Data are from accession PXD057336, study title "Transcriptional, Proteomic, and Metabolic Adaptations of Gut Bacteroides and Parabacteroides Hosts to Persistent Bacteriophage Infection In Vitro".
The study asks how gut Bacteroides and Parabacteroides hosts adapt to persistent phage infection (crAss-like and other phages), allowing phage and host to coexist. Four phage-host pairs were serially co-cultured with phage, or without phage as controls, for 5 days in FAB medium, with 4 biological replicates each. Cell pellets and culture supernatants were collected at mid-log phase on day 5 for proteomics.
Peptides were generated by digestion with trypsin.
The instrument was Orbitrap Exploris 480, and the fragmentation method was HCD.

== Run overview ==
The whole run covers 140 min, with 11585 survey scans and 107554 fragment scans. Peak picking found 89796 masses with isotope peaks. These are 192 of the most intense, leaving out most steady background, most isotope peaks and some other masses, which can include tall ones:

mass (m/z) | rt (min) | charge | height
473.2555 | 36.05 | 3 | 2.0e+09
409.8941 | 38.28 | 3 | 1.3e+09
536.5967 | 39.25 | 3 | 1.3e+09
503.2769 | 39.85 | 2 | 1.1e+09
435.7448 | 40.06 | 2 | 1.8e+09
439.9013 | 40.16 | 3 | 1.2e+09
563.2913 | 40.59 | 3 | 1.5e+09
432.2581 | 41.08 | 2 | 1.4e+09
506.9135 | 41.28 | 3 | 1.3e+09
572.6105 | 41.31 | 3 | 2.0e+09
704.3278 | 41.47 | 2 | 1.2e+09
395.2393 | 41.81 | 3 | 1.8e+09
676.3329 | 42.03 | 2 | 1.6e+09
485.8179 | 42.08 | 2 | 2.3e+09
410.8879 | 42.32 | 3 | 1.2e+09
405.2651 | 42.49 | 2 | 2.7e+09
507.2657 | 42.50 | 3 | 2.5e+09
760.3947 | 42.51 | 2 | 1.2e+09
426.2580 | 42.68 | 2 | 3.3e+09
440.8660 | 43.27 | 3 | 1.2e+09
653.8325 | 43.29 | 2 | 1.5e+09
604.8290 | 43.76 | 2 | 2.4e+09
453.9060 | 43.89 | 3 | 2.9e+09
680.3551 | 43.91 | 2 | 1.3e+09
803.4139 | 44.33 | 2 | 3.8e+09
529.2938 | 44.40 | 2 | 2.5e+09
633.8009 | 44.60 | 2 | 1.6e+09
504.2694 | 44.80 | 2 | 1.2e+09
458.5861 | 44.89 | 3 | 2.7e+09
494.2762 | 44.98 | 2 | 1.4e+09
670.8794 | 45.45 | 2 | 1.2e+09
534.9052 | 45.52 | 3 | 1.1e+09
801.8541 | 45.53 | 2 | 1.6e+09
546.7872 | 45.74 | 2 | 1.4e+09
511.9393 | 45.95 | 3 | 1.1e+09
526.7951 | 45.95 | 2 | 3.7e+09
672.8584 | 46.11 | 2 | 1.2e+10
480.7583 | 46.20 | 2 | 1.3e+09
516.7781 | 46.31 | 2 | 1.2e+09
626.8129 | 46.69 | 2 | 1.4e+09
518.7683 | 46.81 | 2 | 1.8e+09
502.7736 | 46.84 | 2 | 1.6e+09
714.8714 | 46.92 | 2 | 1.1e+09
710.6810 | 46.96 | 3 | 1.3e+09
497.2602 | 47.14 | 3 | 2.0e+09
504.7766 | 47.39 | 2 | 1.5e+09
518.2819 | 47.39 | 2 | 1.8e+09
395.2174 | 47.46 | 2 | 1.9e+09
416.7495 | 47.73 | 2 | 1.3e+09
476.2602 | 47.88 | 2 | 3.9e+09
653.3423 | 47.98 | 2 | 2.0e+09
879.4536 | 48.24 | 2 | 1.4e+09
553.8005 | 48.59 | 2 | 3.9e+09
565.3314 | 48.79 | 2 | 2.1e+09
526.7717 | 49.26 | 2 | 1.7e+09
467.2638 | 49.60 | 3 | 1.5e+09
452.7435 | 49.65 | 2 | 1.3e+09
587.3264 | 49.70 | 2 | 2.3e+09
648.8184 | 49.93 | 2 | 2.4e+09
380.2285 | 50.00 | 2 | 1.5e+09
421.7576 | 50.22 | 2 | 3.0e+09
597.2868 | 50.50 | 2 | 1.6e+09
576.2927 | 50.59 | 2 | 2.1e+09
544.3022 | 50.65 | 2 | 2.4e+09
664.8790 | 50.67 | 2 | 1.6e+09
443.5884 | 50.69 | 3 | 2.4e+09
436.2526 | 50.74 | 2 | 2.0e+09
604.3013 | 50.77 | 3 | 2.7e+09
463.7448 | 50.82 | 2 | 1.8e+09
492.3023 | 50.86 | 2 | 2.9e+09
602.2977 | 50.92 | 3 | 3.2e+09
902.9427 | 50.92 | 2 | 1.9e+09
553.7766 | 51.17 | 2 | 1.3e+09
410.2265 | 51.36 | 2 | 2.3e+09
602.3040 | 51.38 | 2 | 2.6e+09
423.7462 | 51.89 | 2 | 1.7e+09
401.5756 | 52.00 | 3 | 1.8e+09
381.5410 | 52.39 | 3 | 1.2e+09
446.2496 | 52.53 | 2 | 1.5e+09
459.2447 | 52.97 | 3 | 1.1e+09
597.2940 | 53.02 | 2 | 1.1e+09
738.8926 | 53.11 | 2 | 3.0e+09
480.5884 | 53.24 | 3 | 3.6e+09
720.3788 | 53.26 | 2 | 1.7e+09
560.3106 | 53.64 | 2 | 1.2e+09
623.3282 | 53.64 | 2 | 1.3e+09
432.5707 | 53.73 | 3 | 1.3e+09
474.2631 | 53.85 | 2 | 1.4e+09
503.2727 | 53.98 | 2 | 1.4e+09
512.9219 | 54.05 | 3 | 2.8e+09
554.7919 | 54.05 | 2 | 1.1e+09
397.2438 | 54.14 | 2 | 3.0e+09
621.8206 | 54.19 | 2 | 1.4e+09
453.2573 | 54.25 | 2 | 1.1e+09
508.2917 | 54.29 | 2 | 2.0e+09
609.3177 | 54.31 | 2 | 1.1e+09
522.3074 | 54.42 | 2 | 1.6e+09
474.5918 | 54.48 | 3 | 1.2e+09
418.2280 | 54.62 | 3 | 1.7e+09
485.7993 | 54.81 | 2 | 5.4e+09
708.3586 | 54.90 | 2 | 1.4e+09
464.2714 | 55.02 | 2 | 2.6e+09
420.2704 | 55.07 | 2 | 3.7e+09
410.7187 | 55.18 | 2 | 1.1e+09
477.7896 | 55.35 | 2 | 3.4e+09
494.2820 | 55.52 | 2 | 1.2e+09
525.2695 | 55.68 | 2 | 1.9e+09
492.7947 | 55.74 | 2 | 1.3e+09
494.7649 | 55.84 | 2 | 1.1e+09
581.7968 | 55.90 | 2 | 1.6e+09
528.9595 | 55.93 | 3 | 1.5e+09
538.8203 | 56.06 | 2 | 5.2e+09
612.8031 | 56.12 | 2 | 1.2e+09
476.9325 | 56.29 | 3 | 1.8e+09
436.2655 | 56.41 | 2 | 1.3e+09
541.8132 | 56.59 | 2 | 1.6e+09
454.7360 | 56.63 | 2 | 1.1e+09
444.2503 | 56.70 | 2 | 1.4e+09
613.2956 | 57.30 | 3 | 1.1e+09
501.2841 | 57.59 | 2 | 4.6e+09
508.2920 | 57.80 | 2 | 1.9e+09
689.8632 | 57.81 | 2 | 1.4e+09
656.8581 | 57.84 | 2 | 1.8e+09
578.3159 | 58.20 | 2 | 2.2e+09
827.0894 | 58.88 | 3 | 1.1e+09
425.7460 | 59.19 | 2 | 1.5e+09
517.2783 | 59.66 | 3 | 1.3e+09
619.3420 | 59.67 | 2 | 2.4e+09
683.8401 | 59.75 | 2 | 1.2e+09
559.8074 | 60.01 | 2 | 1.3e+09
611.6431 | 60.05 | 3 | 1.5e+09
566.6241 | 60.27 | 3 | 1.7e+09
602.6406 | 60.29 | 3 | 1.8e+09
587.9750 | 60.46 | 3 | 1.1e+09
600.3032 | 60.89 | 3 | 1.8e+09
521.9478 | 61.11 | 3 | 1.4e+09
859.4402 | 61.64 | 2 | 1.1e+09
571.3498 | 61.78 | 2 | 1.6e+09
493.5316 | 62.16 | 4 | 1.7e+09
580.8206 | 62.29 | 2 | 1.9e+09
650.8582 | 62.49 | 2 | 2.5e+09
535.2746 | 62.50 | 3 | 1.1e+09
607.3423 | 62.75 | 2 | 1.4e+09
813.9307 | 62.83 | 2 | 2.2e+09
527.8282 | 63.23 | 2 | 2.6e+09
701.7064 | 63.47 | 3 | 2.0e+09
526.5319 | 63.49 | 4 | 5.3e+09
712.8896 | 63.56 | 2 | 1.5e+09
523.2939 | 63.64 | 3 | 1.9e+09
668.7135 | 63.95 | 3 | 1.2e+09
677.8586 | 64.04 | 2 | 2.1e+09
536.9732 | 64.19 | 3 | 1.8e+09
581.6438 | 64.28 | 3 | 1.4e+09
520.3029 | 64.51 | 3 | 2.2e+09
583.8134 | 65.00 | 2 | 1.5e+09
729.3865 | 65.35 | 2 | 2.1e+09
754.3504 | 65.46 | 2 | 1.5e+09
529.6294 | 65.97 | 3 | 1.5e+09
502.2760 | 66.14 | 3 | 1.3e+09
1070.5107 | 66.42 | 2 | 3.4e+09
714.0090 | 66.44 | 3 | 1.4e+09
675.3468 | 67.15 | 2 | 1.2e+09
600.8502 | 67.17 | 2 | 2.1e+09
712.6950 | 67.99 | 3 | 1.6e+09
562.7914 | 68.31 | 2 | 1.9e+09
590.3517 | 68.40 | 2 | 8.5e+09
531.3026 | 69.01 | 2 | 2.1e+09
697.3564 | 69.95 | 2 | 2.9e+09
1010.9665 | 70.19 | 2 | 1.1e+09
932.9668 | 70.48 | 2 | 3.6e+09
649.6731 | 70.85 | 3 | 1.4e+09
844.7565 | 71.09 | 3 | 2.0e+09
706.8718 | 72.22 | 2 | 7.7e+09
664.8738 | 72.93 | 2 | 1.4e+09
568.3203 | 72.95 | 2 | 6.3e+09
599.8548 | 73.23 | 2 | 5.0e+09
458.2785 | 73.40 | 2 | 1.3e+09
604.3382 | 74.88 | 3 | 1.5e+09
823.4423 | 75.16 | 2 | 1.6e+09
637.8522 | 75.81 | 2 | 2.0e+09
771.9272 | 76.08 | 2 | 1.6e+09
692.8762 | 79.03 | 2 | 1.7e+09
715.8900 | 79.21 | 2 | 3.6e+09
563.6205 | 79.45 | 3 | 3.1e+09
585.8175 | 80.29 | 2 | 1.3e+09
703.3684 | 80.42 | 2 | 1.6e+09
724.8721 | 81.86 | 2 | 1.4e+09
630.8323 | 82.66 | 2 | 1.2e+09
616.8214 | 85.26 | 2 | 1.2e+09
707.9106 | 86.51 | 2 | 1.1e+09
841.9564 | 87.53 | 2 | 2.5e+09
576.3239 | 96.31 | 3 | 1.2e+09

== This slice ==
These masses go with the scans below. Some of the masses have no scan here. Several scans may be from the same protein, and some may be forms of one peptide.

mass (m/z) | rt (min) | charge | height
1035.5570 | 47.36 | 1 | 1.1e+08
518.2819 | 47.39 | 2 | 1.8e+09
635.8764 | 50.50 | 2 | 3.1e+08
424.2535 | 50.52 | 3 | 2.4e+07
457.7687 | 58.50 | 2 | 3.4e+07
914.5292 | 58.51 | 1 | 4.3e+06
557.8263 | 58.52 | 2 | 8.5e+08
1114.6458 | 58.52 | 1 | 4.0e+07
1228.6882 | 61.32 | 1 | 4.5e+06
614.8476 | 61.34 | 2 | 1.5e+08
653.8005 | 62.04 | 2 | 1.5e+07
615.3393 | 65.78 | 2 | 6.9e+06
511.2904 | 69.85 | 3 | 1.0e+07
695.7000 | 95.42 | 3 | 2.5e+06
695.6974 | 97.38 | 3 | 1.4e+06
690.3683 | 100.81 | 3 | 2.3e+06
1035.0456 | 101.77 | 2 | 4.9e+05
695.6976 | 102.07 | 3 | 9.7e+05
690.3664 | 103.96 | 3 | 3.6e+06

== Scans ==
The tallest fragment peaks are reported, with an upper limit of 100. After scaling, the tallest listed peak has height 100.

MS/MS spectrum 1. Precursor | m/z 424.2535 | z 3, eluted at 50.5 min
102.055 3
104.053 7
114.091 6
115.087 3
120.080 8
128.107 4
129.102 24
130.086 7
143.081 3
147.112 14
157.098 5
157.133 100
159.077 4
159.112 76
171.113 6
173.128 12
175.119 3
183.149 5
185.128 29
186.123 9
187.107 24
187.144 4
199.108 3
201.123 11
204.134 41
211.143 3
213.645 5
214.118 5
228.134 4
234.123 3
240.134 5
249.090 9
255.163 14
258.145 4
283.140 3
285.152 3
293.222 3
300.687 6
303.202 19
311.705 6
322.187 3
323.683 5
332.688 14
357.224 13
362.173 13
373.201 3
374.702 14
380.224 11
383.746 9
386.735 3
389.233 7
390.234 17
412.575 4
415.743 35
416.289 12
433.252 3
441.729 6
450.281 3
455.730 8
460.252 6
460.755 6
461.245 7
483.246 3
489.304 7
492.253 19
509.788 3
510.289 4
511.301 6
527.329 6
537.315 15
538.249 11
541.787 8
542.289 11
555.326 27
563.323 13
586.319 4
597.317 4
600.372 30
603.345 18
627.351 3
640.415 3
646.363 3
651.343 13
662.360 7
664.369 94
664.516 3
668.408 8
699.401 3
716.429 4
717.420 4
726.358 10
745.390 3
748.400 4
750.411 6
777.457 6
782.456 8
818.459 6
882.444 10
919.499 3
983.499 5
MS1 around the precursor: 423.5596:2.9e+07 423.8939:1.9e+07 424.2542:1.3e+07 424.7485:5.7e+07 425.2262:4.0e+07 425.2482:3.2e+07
Peak annotations:
mz,ion
147.112,y1 +K
204.134,y2 +G
303.202,y3 +V
390.234,y4 +S
489.304,y5 +V
603.345,y6 +N
716.429,y7 +L
357.224,b3 +RIS
555.326,b5 +PT
668.408,b6 +L
782.456,b7 +N
129.102,y1-H2O
130.086,y1-NH3
186.123,y2-H2O
187.107,y2-NH3
586.319,y6-NH3
699.401,y7-NH3
537.315,b5-H2O
527.329,a5
640.415,a6
Match: RISPTLNVSVGK
Reliability: 0.99
Also possible: none
Source protein: OmpA family protein (DWX27_21655, A0A3E4KPP8, Bacteroides intestinalis)
Apparently also in the isolation window: SVVTGVEM(ox)FRK, charge 3, m/z 423.56; its peaks: y3 450.281, y4 597.317, y5 726.358, y7 882.444, y8 983.499

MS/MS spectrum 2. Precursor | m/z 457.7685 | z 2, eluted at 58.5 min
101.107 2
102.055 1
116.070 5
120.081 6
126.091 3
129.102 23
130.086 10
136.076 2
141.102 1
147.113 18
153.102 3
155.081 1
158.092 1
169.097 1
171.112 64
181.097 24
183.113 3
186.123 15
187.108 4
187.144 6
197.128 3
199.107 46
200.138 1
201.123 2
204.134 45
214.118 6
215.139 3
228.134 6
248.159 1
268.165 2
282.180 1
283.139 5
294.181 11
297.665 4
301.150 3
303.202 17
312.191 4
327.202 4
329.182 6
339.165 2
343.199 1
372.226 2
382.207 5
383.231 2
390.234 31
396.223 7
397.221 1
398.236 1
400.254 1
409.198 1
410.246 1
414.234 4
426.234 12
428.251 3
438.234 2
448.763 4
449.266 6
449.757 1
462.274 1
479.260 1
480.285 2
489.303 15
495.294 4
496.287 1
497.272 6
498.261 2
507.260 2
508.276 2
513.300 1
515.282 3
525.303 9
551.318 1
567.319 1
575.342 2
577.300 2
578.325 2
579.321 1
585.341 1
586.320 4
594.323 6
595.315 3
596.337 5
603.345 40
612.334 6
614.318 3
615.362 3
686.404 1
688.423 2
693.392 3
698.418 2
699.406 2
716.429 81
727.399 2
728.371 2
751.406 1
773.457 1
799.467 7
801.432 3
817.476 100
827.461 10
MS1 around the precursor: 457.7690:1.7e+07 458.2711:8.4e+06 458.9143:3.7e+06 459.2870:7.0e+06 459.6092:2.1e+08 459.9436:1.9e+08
Compared with scan 1, this peptide measures about 356.22 Da lighter. Shared peaks include scan 1's y1, y2, y3, y4, y5, y6 and y7. Shifted by that mass: scan 1's b5 to 199.107 (b2 here), b6 to 312.191 (b3 here), b7 to 426.234 (b4 here).
Peak annotations:
mz,ion
147.113,y1 +K
204.134,y2 +G
303.202,y3 +V
390.234,y4 +S
489.303,y5 +V
603.345,y6 +N
716.429,y7 +L
817.476,y8 +T
199.107,b2 +PT
312.191,b3 +L
426.234,b4 +N
525.303,b5 +V
612.334,b6 +S
129.102,y1-H2O
130.086,y1-NH3
186.123,y2-H2O
187.108,y2-NH3
372.226,y4-H2O
586.320,y6-NH3
698.418,y7-H2O
699.406,y7-NH3
799.467,y8-H2O
181.097,b2-H2O
294.181,b3-H2O
508.276,b5-NH3
594.323,b6-H2O
693.392,b7-H2O
171.112,a2
448.763,p-H2O 2+
187.144,internal TL-CO
197.128,internal TL-H2O
200.138,internal LN-CO
214.118,internal NV
215.139,internal TL
228.134,internal LN
283.139,internal NVS-H2O
301.150,internal NVS
327.202,internal LNV
329.182,internal TLN
343.199,internal VSVG
414.234,internal LNVS
428.251,internal TLNV
101.107,imm(K)
Match: PTLNVSVGK
Reliability: 0.99
Also possible: none
Source protein: OmpA family protein (DWX27_21655, A0A3E4KPP8, Bacteroides intestinalis)

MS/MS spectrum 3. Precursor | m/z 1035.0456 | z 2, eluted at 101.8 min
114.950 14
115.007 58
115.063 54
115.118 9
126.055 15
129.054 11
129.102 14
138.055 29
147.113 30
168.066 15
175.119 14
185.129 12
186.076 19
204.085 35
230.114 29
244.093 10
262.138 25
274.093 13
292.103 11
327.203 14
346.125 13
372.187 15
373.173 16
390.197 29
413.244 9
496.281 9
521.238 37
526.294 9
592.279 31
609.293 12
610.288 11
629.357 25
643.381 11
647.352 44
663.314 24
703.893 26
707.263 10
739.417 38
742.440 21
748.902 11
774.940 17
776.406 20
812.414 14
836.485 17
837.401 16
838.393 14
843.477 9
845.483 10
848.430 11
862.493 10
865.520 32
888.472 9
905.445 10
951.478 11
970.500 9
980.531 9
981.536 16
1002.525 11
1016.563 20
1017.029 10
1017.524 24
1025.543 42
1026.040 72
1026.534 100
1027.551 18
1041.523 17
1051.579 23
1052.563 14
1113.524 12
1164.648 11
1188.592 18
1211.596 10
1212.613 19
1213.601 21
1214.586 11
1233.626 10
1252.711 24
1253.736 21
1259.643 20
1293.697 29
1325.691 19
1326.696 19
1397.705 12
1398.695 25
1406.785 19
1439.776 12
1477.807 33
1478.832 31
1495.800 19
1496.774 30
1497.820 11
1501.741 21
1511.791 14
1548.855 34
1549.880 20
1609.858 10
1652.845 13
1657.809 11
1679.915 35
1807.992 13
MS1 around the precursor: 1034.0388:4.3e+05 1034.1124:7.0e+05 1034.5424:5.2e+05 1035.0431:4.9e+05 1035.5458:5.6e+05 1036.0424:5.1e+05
Peak annotations:
mz,ion
147.113,y1 +K
262.138,y2 +D
390.197,y3 +Q
521.238,y4 +M
592.279,y5 +A
663.314,y6 +A
776.406,y7 +L
905.445,y8 +E
1233.626,y11 +SQI
836.485,b7
1051.579,b9 +SQ
526.294,b9 2+
1164.648,b10 +I
1293.697,b11 +E
647.352,b11 2+
1406.785,b12 +L
703.893,b12 2+
1477.807,b13 +A
739.417,b13 2+
1548.855,b14 +A
774.940,b14 2+
1679.915,b15 +M
1807.992,b16 +Q
129.102,y1-H2O
372.187,y3-H2O
373.173,y3-NH3
1026.040,p-H2O 2+
1026.534,p-NH3 2+
Match: RPMPQLISQIELAAMQDK
Reliability: 0.99
Also possible: none
Source protein: OmpA family protein (DWX27_21655, A0A3E4KPP8, Bacteroides intestinalis)

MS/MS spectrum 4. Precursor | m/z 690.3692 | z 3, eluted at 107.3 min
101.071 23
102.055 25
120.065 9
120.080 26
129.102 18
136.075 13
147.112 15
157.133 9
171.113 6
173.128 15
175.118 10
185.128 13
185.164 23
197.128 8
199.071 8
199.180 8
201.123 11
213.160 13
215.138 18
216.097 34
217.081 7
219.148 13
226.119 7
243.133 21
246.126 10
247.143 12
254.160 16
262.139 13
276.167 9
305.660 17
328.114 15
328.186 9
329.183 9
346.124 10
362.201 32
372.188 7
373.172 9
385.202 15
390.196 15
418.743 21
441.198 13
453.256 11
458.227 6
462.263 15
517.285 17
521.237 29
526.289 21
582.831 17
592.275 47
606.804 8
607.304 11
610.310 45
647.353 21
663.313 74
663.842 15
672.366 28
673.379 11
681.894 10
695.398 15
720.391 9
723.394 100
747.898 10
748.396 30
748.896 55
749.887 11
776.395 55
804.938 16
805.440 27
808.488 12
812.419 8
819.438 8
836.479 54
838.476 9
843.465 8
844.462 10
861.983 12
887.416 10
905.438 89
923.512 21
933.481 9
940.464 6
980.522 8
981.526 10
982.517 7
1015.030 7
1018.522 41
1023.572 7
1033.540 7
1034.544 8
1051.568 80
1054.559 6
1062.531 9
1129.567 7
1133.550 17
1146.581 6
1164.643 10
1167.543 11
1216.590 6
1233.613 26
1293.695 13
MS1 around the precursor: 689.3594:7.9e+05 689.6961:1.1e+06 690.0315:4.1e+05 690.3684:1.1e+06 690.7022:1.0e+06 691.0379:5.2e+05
Same neutral mass as scan 3, in a different charge state, but 6 min later. Recurring here: that scan's y2, y3, y4, y5, y6, y7, y8 and y11.
Peak annotations:
mz,ion
147.112,y1 +K
262.139,y2 +D
390.196,y3 +Q
521.237,y4 +M
592.275,y5 +A
663.313,y6 +A
776.395,y7 +L
905.438,y8 +E
1018.522,y9 +I
1146.581,y10 +Q
1233.613,y11 +S
254.160,b2 +RP
385.202,b3 +M
610.310,b5 +PQ
305.660,b5 2+
723.394,b6 +L
362.201,b6 2+
836.479,b7 +I
418.743,b7 2+
923.512,b8 +S
462.263,b8 2+
1051.568,b9 +Q
526.289,b9 2+
1164.643,b10 +I
582.831,b10 2+
1293.695,b11 +E
647.353,b11 2+
129.102,y1-H2O
372.188,y3-H2O
373.172,y3-NH3
1216.590,y11-NH3
453.256,b8-H2O 2+
1034.544,b9-NH3
517.285,b9-H2O 2+
695.398,a6
808.488,a7
1023.572,a9
157.133,internal LA-CO
173.128,internal IS-CO
185.128,internal LA
201.123,internal IS
215.138,internal IE-CO
216.097,internal SQ
226.119,internal PQ
243.133,internal IE
329.183,internal ISQ
458.227,internal SQIE
101.071,imm(Q)
102.055,imm(E)
Match: RPMPQLISQIELAAMQDK
Reliability: 0.99
Also possible: none
Source protein: OmpA family protein (DWX27_21655, A0A3E4KPP8, Bacteroides intestinalis)

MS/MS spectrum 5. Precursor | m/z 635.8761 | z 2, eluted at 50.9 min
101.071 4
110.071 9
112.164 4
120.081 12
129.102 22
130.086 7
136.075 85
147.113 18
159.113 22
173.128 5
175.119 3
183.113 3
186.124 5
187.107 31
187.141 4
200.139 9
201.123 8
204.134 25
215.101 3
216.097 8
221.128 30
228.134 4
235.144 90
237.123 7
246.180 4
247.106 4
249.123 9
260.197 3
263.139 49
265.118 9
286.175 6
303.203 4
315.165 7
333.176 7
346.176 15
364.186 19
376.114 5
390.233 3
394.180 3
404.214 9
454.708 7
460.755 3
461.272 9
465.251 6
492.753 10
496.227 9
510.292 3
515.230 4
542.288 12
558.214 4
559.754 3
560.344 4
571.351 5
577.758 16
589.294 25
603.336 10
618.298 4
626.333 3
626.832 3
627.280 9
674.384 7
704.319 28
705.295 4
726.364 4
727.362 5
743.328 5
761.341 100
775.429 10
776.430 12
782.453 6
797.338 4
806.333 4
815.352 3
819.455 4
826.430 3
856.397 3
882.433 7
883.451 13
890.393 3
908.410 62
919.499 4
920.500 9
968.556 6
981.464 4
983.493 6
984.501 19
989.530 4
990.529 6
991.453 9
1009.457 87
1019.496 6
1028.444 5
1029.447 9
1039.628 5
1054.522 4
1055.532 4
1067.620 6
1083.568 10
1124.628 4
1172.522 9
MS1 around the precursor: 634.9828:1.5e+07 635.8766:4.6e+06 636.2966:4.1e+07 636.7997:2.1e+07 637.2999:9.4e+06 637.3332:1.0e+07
The same neutral mass as scan 1, in a different charge state and at about the same time. Recurring here: scan 1's b7, y1, y2, y3, y4 and y6.
Peak annotations:
mz,ion
147.113,y1 +K
204.134,y2 +G
303.203,y3 +V
390.233,y4 +S
603.336,y6 +NV
782.453,b7
968.556,b9 +VS
1067.620,b10 +V
1124.628,b11 +G
129.102,y1-H2O
130.086,y1-NH3
186.124,y2-H2O
187.107,y2-NH3
286.175,y3-NH3
1039.628,a10
Match: RISPTLNVSVGK
Reliability: 0.90
Also possible: none
Source protein: OmpA family protein (DWX27_21655, A0A3E4KPP8, Bacteroides intestinalis)
Apparently also in the isolation window: NLC(cam)HSTTVDVTNVSQVK, charge 3, m/z 634.65; its peaks: b2 228.134, y2 246.180, y4 461.272, y6 674.384, y7 775.429, y9 989.530, b9 1028.444

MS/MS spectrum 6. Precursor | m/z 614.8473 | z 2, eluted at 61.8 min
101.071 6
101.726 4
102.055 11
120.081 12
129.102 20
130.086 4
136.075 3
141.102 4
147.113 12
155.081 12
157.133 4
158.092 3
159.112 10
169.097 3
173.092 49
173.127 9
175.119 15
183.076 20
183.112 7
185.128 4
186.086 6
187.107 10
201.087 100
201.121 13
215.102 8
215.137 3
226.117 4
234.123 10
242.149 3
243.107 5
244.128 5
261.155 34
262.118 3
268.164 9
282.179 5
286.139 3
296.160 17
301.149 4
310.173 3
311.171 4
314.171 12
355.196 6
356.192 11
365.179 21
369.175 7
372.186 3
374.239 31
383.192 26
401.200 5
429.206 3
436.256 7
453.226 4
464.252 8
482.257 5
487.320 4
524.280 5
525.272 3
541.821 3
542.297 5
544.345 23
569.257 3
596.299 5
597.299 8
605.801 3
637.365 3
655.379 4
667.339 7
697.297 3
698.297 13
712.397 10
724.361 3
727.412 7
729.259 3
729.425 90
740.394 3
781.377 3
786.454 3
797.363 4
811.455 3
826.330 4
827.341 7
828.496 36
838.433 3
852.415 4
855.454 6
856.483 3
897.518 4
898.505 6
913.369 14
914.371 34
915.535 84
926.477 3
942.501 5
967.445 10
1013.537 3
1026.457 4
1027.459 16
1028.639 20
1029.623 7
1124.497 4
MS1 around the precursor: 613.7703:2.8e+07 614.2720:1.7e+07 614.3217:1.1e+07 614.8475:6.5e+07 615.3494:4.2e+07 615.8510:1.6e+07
Peak annotations:
mz,ion
147.113,y1 +K
261.155,y2 +N
374.239,y3 +I
487.320,y4 +I
544.345,y5 +G
729.425,y7 +NA
828.496,y8 +V
201.087,b2 +EA
314.171,b3 +L
401.200,b4 +S
855.454,b9
129.102,y1-H2O
130.086,y1-NH3
244.128,y2-NH3
712.397,y7-NH3
897.518,y9-H2O
898.505,y9-NH3
183.076,b2-H2O
296.160,b3-H2O
383.192,b4-H2O
482.257,b5-H2O
596.299,b6-H2O
667.339,b7-H2O
724.361,b8-H2O
838.433,b9-NH3
102.055,a1
173.092,a2
157.133,internal AL-CO
158.092,internal NA-CO
159.112,internal SV-CO
169.097,internal SV-H2O
173.127,internal LS-CO
183.112,internal LS-H2O
185.128,internal AL
186.086,internal NA
187.107,internal SV
201.121,internal LS
242.149,internal AGI
243.107,internal NAG
301.149,internal SVN
356.192,internal NAGI
372.186,internal SVNA
Match: EALSVNAGIINK
Reliability: 0.99
Also possible: none
Source protein: OmpA family protein (DWX27_21655, A0A3E4KPP8, Bacteroides intestinalis)
Apparently also in the isolation window: AEISEEDFMR, charge 2, m/z 613.77; its peaks: y1 175.119, y3 453.226, y5 697.297, y7 913.369, y8 1026.457

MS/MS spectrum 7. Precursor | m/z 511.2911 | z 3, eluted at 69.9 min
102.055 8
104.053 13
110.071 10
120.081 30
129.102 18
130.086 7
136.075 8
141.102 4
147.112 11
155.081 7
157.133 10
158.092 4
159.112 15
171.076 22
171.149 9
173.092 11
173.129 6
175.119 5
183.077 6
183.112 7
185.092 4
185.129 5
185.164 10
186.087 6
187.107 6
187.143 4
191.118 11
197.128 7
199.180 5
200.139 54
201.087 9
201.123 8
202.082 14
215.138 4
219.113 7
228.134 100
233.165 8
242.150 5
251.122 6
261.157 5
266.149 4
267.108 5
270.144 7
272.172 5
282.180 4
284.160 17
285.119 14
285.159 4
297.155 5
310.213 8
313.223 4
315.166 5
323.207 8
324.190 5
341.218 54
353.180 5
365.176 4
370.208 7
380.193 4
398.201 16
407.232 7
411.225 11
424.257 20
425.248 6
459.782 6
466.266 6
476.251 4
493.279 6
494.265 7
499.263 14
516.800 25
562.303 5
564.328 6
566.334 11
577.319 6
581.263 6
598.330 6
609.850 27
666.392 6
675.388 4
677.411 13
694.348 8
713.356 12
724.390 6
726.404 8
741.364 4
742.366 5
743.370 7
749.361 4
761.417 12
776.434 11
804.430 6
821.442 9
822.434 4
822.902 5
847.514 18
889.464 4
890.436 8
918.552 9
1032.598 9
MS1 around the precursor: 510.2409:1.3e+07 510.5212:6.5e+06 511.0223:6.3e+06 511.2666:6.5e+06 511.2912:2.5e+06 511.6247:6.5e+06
Against scan 6, the neutral mass is about 303.17 Da heavier. Recurring here: scan 6's b2. Moved by the same mass: scan 6's y2 to 564.328 (y4 here), y3 to 677.411 (y5 here), y5 to 847.514 (y7 here), y7 to 1032.598 (y9 here).
Peak annotations:
mz,ion
175.119,y1 +R
564.328,y4 +NKF
677.411,y5 +I
847.514,y7 +GI
424.257,y7 2+
918.552,y8 +A
459.782,y8 2+
1032.598,y9 +N
516.800,y9 2+
566.334,y10 2+ +V
609.850,y11 2+ +S
666.392,y12 2+ +L
201.087,b2 +EA
742.366,b8
158.092,y1-NH3
183.077,b2-H2O
102.055,a1
173.092,a2
242.150,internal AGI
341.218,internal IIN
120.081,imm(F)
Match: EALSVNAGIINKFR
Reliability: 0.99
Also possible: none
Source protein: OmpA family protein (DWX27_21655, A0A3E4KPP8, Bacteroides intestinalis)

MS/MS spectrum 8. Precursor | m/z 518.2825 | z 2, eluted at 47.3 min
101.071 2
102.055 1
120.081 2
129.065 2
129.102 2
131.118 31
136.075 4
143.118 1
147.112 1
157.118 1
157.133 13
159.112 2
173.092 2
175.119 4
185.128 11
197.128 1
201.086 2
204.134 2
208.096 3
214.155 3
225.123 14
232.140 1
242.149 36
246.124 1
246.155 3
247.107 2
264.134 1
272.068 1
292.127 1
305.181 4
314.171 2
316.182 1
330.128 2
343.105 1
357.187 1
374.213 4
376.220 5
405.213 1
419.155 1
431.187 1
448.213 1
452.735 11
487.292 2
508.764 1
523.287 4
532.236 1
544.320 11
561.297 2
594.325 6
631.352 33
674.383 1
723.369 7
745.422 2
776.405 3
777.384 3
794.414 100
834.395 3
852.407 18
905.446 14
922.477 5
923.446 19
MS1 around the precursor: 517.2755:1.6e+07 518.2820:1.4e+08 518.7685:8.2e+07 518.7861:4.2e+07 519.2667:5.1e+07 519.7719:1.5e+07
Peak annotations:
mz,ion
175.119,y1 +R
246.155,y2 +A
374.213,y3 +Q
487.292,y4 +L
544.320,y5 +G
631.352,y6 +S
316.182,y6 2+
794.414,y7 +Y
922.477,y8 +Q
242.149,b2 +LQ
405.213,b3 +Y
357.187,y3-NH3
776.405,y7-H2O
777.384,y7-NH3
905.446,y8-NH3
452.735,y8-H2O 2+
225.123,b2-NH3
532.236,b5-NH3
214.155,a2
264.134,internal QY-CO
292.127,internal QY
101.071,imm(Q)
136.075,imm(Y)
Match: LQYSGLQAR
Reliability: 0.99
Also possible: none
Source protein: OmpA family protein (DWX27_21655, A0A3E4KPP8, Bacteroides intestinalis)
Apparently also in the isolation window: IAEEAFATGK, charge 2, m/z 518.77; its peaks: y1 147.112, b2 185.128, y2 204.134, y3 305.181, b3 314.171, y4 376.220, y5 523.287, y6 594.325, y7 723.369, y8 852.407, y9 923.446

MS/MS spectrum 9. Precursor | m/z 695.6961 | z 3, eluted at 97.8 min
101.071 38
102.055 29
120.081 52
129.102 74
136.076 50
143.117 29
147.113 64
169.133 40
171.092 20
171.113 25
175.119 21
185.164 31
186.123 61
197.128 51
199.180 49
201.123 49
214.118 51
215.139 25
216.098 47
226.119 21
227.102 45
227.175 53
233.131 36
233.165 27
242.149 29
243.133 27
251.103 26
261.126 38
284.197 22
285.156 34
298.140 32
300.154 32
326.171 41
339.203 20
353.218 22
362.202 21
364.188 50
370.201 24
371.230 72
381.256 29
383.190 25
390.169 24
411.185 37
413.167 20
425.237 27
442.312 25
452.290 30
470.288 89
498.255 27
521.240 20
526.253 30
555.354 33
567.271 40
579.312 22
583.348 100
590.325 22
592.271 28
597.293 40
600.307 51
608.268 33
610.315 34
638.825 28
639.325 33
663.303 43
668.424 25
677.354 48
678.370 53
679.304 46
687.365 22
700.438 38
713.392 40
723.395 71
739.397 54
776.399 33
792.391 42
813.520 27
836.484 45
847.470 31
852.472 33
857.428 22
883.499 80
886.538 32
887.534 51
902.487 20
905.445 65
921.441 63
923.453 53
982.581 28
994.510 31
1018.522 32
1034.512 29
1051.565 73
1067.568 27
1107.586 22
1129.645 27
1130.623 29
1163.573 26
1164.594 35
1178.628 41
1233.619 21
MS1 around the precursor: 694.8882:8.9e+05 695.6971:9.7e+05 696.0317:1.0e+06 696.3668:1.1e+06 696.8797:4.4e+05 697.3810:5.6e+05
Compared with scan 4, the neutral mass is about 15.98 Da heavier. The peaks in common include that scan's y1, y4, y5, y6, y7, y8, y9 and y11. Shifted by that mass, divided by the ion's charge: that scan's b6 2+ to 370.201, b7 to 852.472, b9 to 1067.568.
Peak annotations:
mz,ion
147.113,y1 +K
521.240,y4 +MQD
261.126,y4 2+
592.271,y5 +A
663.303,y6 +A
776.399,y7 +L
905.445,y8 +E
1018.522,y9 +I
1233.619,y11 +SQ
498.255,b4
739.397,b6 +QL
370.201,b6 2+
852.472,b7 +I
1067.568,b9 +SQ
129.102,y1-H2O
383.190,b3-H2O
101.071,imm(Q)
102.055,imm(E)
Match: RPM(ox)PQLISQIELAAMQDK
Reliability: 0.60
Also possible: RPMPQLISQIELAAM(ox)QDK (prob. 0.30)
Source protein: OmpA family protein (DWX27_21655, A0A3E4KPP8, Bacteroides intestinalis)

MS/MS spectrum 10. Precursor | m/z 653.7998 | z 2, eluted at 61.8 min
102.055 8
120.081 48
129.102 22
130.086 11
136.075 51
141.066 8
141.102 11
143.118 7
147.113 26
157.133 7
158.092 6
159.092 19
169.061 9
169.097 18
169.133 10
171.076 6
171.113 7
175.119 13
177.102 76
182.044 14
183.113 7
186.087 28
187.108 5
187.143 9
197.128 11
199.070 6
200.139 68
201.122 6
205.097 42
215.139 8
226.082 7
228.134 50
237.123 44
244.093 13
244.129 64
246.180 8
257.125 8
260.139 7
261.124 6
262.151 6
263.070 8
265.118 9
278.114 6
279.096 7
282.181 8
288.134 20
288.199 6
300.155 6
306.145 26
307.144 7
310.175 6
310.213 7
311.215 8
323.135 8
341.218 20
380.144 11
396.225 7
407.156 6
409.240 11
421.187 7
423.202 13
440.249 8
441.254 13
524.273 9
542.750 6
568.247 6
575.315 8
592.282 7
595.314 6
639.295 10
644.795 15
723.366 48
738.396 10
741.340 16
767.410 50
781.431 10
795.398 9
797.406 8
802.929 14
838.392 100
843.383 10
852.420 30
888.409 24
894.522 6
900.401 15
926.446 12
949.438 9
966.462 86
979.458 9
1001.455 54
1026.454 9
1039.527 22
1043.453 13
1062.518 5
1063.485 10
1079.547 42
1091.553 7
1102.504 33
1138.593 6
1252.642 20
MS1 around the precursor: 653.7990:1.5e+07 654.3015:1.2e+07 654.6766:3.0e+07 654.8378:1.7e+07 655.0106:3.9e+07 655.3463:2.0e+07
Peak annotations:
mz,ion
147.113,y1 +K
246.180,y2 +V
409.240,y3 +Y
524.273,y4 +D
595.314,y5 +A
723.366,y7 +AG
838.392,y8 +D
1001.455,y9 +Y
1102.504,y10 +T
205.097,b2 +GF
306.145,b3 +T
129.102,y1-H2O
130.086,y1-NH3
542.750,y10-H2O 2+
288.134,b3-H2O
177.102,a2
644.795,p-H2O 2+
244.093,internal DAG
380.144,internal TYD
407.156,internal YDAG
120.081,imm(F)
136.075,imm(Y)
Match: GFTYDAGADYVK
Reliability: 0.99
Also possible: none
Source protein: OmpA family protein (DWX27_21655, A0A3E4KPP8, Bacteroides intestinalis)
Apparently also in the isolation window: NLINGGYTGELR, charge 2, m/z 653.84; its peaks: y1 175.119, b2 228.134, b3 341.218, y5 575.315, y7 795.398, y8 852.420, y9 966.462, y10 1079.547

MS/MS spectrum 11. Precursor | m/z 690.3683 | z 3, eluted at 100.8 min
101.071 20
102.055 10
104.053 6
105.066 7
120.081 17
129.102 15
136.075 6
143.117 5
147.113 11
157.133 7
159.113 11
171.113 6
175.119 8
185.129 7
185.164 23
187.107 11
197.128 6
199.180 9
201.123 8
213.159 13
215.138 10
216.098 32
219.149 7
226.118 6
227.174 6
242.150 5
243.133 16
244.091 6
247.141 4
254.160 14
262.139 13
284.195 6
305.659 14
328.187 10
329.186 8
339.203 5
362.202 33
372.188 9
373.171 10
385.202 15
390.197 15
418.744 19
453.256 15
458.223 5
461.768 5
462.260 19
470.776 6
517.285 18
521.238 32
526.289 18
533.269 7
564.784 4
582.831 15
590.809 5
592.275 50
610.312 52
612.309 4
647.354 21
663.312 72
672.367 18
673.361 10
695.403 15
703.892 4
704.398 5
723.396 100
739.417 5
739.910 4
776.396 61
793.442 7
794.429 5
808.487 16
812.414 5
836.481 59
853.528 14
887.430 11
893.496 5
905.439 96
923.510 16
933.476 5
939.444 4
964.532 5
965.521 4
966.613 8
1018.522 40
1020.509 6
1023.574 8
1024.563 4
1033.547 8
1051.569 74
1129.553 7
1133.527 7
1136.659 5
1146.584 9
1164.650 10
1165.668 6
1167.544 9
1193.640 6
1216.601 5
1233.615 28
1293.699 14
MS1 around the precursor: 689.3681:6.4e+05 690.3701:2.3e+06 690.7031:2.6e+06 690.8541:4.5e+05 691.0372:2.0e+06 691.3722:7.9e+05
Same precursor as scan 4, but 6 min earlier. Recurring here: that scan's y4, y5, y6, y7, y8, y9, y10 and y11.
Peak annotations:
mz,ion
147.113,y1 +K
262.139,y2 +D
390.197,y3 +Q
521.238,y4 +M
592.275,y5 +A
663.312,y6 +A
776.396,y7 +L
905.439,y8 +E
1018.522,y9 +I
1146.584,y10 +Q
1233.615,y11 +S
794.429,y14 2+ +QLI
254.160,b2 +RP
385.202,b3 +M
610.312,b5 +PQ
305.659,b5 2+
723.396,b6 +L
362.202,b6 2+
836.481,b7 +I
418.744,b7 2+
923.510,b8 +S
462.260,b8 2+
1051.569,b9 +Q
526.289,b9 2+
1164.650,b10 +I
582.831,b10 2+
1293.699,b11 +E
647.354,b11 2+
703.892,b12 2+ +L
739.417,b13 2+ +A
129.102,y1-H2O
372.188,y3-H2O
373.171,y3-NH3
887.430,y8-H2O
1129.553,y10-NH3
564.784,y10-H2O 2+
453.256,b8-H2O 2+
517.285,b9-H2O 2+
695.403,a6
808.487,a7
1023.574,a9
1136.659,a10
157.133,internal LA-CO
185.129,internal LA
199.180,internal LI-CO
201.123,internal IS
215.138,internal IE-CO
216.098,internal SQ
226.118,internal PQ
227.174,internal LI
242.150,internal QL
243.133,internal IE
244.091,internal QD
339.203,internal PQL
458.223,internal SQIE
101.071,imm(Q)
102.055,imm(E)
104.053,imm(M)
704.398,b12 2+ isotope
Match: RPMPQLISQIELAAMQDK
Reliability: 0.99
Also possible: none
Source protein: OmpA family protein (DWX27_21655, A0A3E4KPP8, Bacteroides intestinalis)

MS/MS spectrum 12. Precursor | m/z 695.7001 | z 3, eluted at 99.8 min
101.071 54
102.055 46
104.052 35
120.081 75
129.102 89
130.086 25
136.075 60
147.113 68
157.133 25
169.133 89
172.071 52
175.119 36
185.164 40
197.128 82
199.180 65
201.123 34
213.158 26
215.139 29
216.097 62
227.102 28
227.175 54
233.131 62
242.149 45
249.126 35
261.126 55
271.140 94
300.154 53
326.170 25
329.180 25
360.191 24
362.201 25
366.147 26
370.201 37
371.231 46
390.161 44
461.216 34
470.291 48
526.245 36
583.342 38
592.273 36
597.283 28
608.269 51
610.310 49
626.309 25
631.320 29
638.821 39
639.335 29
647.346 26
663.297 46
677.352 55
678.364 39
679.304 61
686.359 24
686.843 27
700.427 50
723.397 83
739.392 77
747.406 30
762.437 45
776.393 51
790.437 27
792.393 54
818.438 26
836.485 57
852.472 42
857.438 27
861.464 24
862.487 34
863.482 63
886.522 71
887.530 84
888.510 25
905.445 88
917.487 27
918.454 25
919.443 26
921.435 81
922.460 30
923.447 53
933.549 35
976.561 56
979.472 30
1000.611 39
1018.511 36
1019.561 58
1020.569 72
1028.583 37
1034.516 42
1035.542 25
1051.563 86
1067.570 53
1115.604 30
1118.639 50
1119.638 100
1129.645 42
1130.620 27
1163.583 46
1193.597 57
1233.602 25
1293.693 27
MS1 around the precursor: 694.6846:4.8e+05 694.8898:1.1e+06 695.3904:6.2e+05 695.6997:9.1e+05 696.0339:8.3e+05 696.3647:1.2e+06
Relative to scan 4, this peptide measures about 15.99 Da heavier. Recurring here: scan 4's b5, b6, b6 2+, b7, b9, b11, b11 2+ and y1. Moved by the same mass: scan 4's y5 to 608.269, y6 to 679.304, y7 to 792.393, y8 to 921.435, y9 to 1034.516.
Peak annotations:
mz,ion
147.113,y1 +K
608.269,y5
679.304,y6 +A
792.393,y7 +L
921.435,y8 +E
461.216,y8 2+
1034.516,y9 +I
610.310,b5
723.397,b6 +L
362.201,b6 2+
836.485,b7 +I
1051.563,b9 +SQ
1293.693,b11 +IE
647.346,b11 2+
129.102,y1-H2O
130.086,y1-NH3
857.438,y8-CH4SO
101.071,imm(Q)
102.055,imm(E)
104.052,imm(M)
Match: RPMPQLISQIELAAM(ox)QDK
Reliability: 0.99
Also possible: none
Source protein: OmpA family protein (DWX27_21655, A0A3E4KPP8, Bacteroides intestinalis)

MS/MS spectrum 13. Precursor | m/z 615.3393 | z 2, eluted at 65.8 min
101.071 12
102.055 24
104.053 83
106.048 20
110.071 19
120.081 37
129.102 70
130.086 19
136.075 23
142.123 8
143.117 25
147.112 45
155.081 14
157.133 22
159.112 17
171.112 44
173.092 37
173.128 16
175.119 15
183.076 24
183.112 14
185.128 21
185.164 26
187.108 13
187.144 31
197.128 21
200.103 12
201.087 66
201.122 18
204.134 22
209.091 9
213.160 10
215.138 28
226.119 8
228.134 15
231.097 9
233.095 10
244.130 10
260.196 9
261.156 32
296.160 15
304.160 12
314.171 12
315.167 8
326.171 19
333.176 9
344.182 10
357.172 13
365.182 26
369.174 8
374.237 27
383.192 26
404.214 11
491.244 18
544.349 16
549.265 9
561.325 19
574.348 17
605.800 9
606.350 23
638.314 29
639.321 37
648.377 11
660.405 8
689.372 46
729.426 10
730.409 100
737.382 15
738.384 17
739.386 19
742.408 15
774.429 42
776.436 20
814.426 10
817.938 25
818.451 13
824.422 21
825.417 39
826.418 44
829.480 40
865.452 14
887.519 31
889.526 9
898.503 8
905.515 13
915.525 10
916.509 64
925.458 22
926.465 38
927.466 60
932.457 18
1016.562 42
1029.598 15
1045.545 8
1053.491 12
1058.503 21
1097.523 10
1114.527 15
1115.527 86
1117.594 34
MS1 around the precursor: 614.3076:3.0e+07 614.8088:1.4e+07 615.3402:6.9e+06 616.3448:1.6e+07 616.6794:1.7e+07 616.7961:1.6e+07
Compared with scan 6, this peptide measures about 0.98 Da heavier. Recurring here: that scan's b2, b3, y1, y2, y3 and y5. Shifted by that mass: scan 6's y7 to 730.409, y8 to 829.480.
Peak annotations:
mz,ion
147.112,y1 +K
261.156,y2 +N
374.237,y3 +I
544.349,y5 +GI
730.409,y7 +N(deam)A
829.480,y8 +V
916.509,y9 +S
1029.598,y10 +L
201.087,b2 +EA
314.171,b3 +L
129.102,y1-H2O
130.086,y1-NH3
244.130,y2-NH3
898.503,y9-H2O
183.076,b2-H2O
296.160,b3-H2O
383.192,b4-H2O
102.055,a1
173.092,a2
Match: EALSVN(deam)AGIINK
Reliability: 0.95
Also possible: none
Source protein: OmpA family protein (DWX27_21655, A0A3E4KPP8, Bacteroides intestinalis)

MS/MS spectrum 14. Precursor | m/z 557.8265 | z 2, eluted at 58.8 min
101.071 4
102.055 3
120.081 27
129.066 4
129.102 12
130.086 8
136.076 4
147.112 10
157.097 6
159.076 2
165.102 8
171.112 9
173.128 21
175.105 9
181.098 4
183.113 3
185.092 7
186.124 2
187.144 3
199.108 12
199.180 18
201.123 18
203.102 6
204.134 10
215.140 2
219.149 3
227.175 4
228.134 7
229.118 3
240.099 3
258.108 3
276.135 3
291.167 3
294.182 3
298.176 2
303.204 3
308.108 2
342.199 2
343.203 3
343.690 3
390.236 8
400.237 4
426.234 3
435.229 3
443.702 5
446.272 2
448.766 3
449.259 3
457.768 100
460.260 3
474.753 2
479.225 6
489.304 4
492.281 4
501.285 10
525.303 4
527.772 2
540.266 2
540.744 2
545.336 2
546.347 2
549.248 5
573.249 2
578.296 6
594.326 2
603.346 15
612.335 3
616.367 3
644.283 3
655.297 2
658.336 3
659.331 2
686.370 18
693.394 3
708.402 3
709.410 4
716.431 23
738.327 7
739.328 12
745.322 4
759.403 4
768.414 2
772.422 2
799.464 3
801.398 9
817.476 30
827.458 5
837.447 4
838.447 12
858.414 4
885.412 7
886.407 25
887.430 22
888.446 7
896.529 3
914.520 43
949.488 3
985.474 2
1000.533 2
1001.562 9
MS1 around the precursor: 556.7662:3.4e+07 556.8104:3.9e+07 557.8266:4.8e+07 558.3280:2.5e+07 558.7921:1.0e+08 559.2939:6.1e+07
Compared with scan 5, the neutral mass is about 156.10 Da lighter. Shared peaks include scan 5's y1, y2, y3, y4 and y6.
Peak annotations:
mz,ion
147.112,y1 +K
204.134,y2 +G
303.204,y3 +V
390.236,y4 +S
489.304,y5 +V
603.346,y6 +N
716.431,y7 +L
817.476,y8 +T
914.520,y9 +P
457.768,y9 2+
1001.562,y10 +S
501.285,y10 2+
201.123,b2 +IS
298.176,b3 +P
129.102,y1-H2O
130.086,y1-NH3
186.124,y2-H2O
799.464,y8-H2O
400.237,y8-H2O 2+
896.529,y9-H2O
448.766,y9-H2O 2+
449.259,y9-NH3 2+
492.281,y10-H2O 2+
183.113,b2-H2O
173.128,a2
157.097,internal VG
171.112,internal PT-CO
181.098,internal PT-H2O
185.092,internal SP
187.144,internal TL-CO
199.108,internal PT
215.140,internal TL
426.234,internal PTLN
525.303,internal PTLNV
612.335,internal PTLNVS
Match: ISPTLNVSVGK
Reliability: 0.99
Also possible: none
Source protein: OmpA family protein (DWX27_21655, A0A3E4KPP8, Bacteroides intestinalis)
Apparently also in the isolation window: AGVFC(cam)VGMGSK, charge 2, m/z 556.77; its peaks: b2 129.066, b3 228.134, y3 291.167, y5 479.225, y6 578.296, y7 738.327

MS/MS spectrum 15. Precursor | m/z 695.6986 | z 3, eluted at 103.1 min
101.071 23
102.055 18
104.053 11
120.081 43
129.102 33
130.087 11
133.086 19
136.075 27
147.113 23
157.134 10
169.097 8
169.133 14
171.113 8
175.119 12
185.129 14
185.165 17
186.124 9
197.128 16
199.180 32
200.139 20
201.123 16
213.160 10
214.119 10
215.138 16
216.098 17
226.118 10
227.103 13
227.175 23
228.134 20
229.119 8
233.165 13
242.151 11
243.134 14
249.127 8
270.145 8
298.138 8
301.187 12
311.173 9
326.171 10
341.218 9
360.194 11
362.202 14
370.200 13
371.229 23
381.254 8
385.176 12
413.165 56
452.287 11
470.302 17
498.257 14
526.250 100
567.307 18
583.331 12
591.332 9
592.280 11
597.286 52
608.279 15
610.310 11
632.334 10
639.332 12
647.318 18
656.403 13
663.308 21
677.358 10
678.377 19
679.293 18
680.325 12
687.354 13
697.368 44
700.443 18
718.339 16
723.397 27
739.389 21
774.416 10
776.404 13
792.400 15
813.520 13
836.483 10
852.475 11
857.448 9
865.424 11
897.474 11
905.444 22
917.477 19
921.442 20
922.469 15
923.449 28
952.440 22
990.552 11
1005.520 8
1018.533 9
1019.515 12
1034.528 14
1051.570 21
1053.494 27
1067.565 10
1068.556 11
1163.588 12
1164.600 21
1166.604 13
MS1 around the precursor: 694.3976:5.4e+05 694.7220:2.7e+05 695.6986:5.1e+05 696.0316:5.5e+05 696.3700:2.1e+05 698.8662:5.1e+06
Peak annotations:
mz,ion
147.113,y1 +K
608.279,y5
792.400,y7 +LA
921.442,y8 +E
1034.528,y9 +I
610.310,b5
723.397,b6 +L
362.202,b6 2+
836.483,b7 +I
1051.570,b9 +SQ
129.102,y1-H2O
130.087,y1-NH3
101.071,imm(Q)
102.055,imm(E)
104.053,imm(M)
Match: RPMPQLISQIELAAM(ox)QDK
Reliability: 0.45
Also possible: RPM(ox)PQLISQIELAAMQDK (prob. 0.45)
Source protein: OmpA family protein (DWX27_21655, A0A3E4KPP8, Bacteroides intestinalis)

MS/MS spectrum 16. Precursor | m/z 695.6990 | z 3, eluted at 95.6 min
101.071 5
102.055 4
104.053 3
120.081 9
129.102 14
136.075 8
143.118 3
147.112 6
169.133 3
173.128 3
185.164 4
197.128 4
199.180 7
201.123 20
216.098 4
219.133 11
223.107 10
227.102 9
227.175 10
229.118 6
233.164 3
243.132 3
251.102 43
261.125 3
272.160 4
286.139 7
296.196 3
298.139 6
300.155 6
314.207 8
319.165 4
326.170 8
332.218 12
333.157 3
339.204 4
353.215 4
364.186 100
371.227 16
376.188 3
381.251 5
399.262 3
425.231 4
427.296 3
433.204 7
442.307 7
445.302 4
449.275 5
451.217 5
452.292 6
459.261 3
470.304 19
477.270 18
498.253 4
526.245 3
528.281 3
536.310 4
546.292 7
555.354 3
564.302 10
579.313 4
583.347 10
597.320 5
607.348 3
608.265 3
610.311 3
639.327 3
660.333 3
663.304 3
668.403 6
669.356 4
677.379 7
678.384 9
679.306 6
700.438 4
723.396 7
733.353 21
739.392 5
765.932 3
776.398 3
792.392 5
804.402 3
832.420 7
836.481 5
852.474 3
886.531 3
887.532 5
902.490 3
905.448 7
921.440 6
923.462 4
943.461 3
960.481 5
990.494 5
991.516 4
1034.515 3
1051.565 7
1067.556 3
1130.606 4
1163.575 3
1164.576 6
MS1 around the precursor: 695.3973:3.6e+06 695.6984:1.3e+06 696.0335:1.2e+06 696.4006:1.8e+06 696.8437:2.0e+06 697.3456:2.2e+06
Same precursor as scan 12, but 4 min earlier. Recurring here: that scan's b7, b9, y1, y5, y6, y7, y8 and y9.
Peak annotations:
mz,ion
147.112,y1 +K
608.265,y5
679.306,y6 +A
792.392,y7 +L
921.440,y8 +E
1034.515,y9 +I
610.311,b5
723.396,b6 +L
836.481,b7 +I
1051.565,b9 +SQ
129.102,y1-H2O
765.932,b14-H2O 2+
101.071,imm(Q)
102.055,imm(E)
104.053,imm(M)
Match: RPMPQLISQIELAAM(ox)QDK
Reliability: 0.90
Also possible: none
Source protein: OmpA family protein (DWX27_21655, A0A3E4KPP8, Bacteroides intestinalis)

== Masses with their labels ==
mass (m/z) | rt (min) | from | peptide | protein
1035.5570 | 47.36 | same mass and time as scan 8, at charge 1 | LQYSGLQAR | OmpA family protein (A0A3E4KPP8)
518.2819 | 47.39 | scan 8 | LQYSGLQAR | OmpA family protein (A0A3E4KPP8)
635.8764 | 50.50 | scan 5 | RISPTLNVSVGK | OmpA family protein (A0A3E4KPP8)
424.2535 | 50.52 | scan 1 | RISPTLNVSVGK | OmpA family protein (A0A3E4KPP8)
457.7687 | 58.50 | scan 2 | PTLNVSVGK | OmpA family protein (A0A3E4KPP8)
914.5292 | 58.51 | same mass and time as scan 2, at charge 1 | PTLNVSVGK | OmpA family protein (A0A3E4KPP8)
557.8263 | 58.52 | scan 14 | ISPTLNVSVGK | OmpA family protein (A0A3E4KPP8)
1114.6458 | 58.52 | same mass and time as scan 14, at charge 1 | ISPTLNVSVGK | OmpA family protein (A0A3E4KPP8)
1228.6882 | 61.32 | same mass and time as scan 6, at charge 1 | EALSVNAGIINK | OmpA family protein (A0A3E4KPP8)
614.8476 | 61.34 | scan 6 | EALSVNAGIINK | OmpA family protein (A0A3E4KPP8)
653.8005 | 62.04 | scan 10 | GFTYDAGADYVK | OmpA family protein (A0A3E4KPP8)
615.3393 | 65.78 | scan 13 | EALSVN(deam)AGIINK | OmpA family protein (A0A3E4KPP8)
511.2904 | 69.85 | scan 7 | EALSVNAGIINKFR | OmpA family protein (A0A3E4KPP8)
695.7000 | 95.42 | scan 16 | RPMPQLISQIELAAM(ox)QDK | OmpA family protein (A0A3E4KPP8)
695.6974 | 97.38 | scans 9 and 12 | RPMPQLISQIELAAM(ox)QDK | OmpA family protein (A0A3E4KPP8)
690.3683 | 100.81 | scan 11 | RPMPQLISQIELAAMQDK | OmpA family protein (A0A3E4KPP8)
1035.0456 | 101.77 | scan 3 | RPMPQLISQIELAAMQDK | OmpA family protein (A0A3E4KPP8)
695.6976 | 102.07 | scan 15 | RPMPQLISQIELAAM(ox)QDK (site uncertain) | OmpA family protein (A0A3E4KPP8)
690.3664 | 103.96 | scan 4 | RPMPQLISQIELAAMQDK | OmpA family protein (A0A3E4KPP8)

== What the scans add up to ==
- Scans 1, 2, 3, 4, 5, 6, 7, 8, 9, 10, 11, 12, 13, 14, 15 and 16: 8 peptides of OmpA family protein (DWX27_21655, A0A3E4KPP8, Bacteroides intestinalis). These scans cover residues 73-84, 94-114, 173-186 and 237-254 of its 397 residues.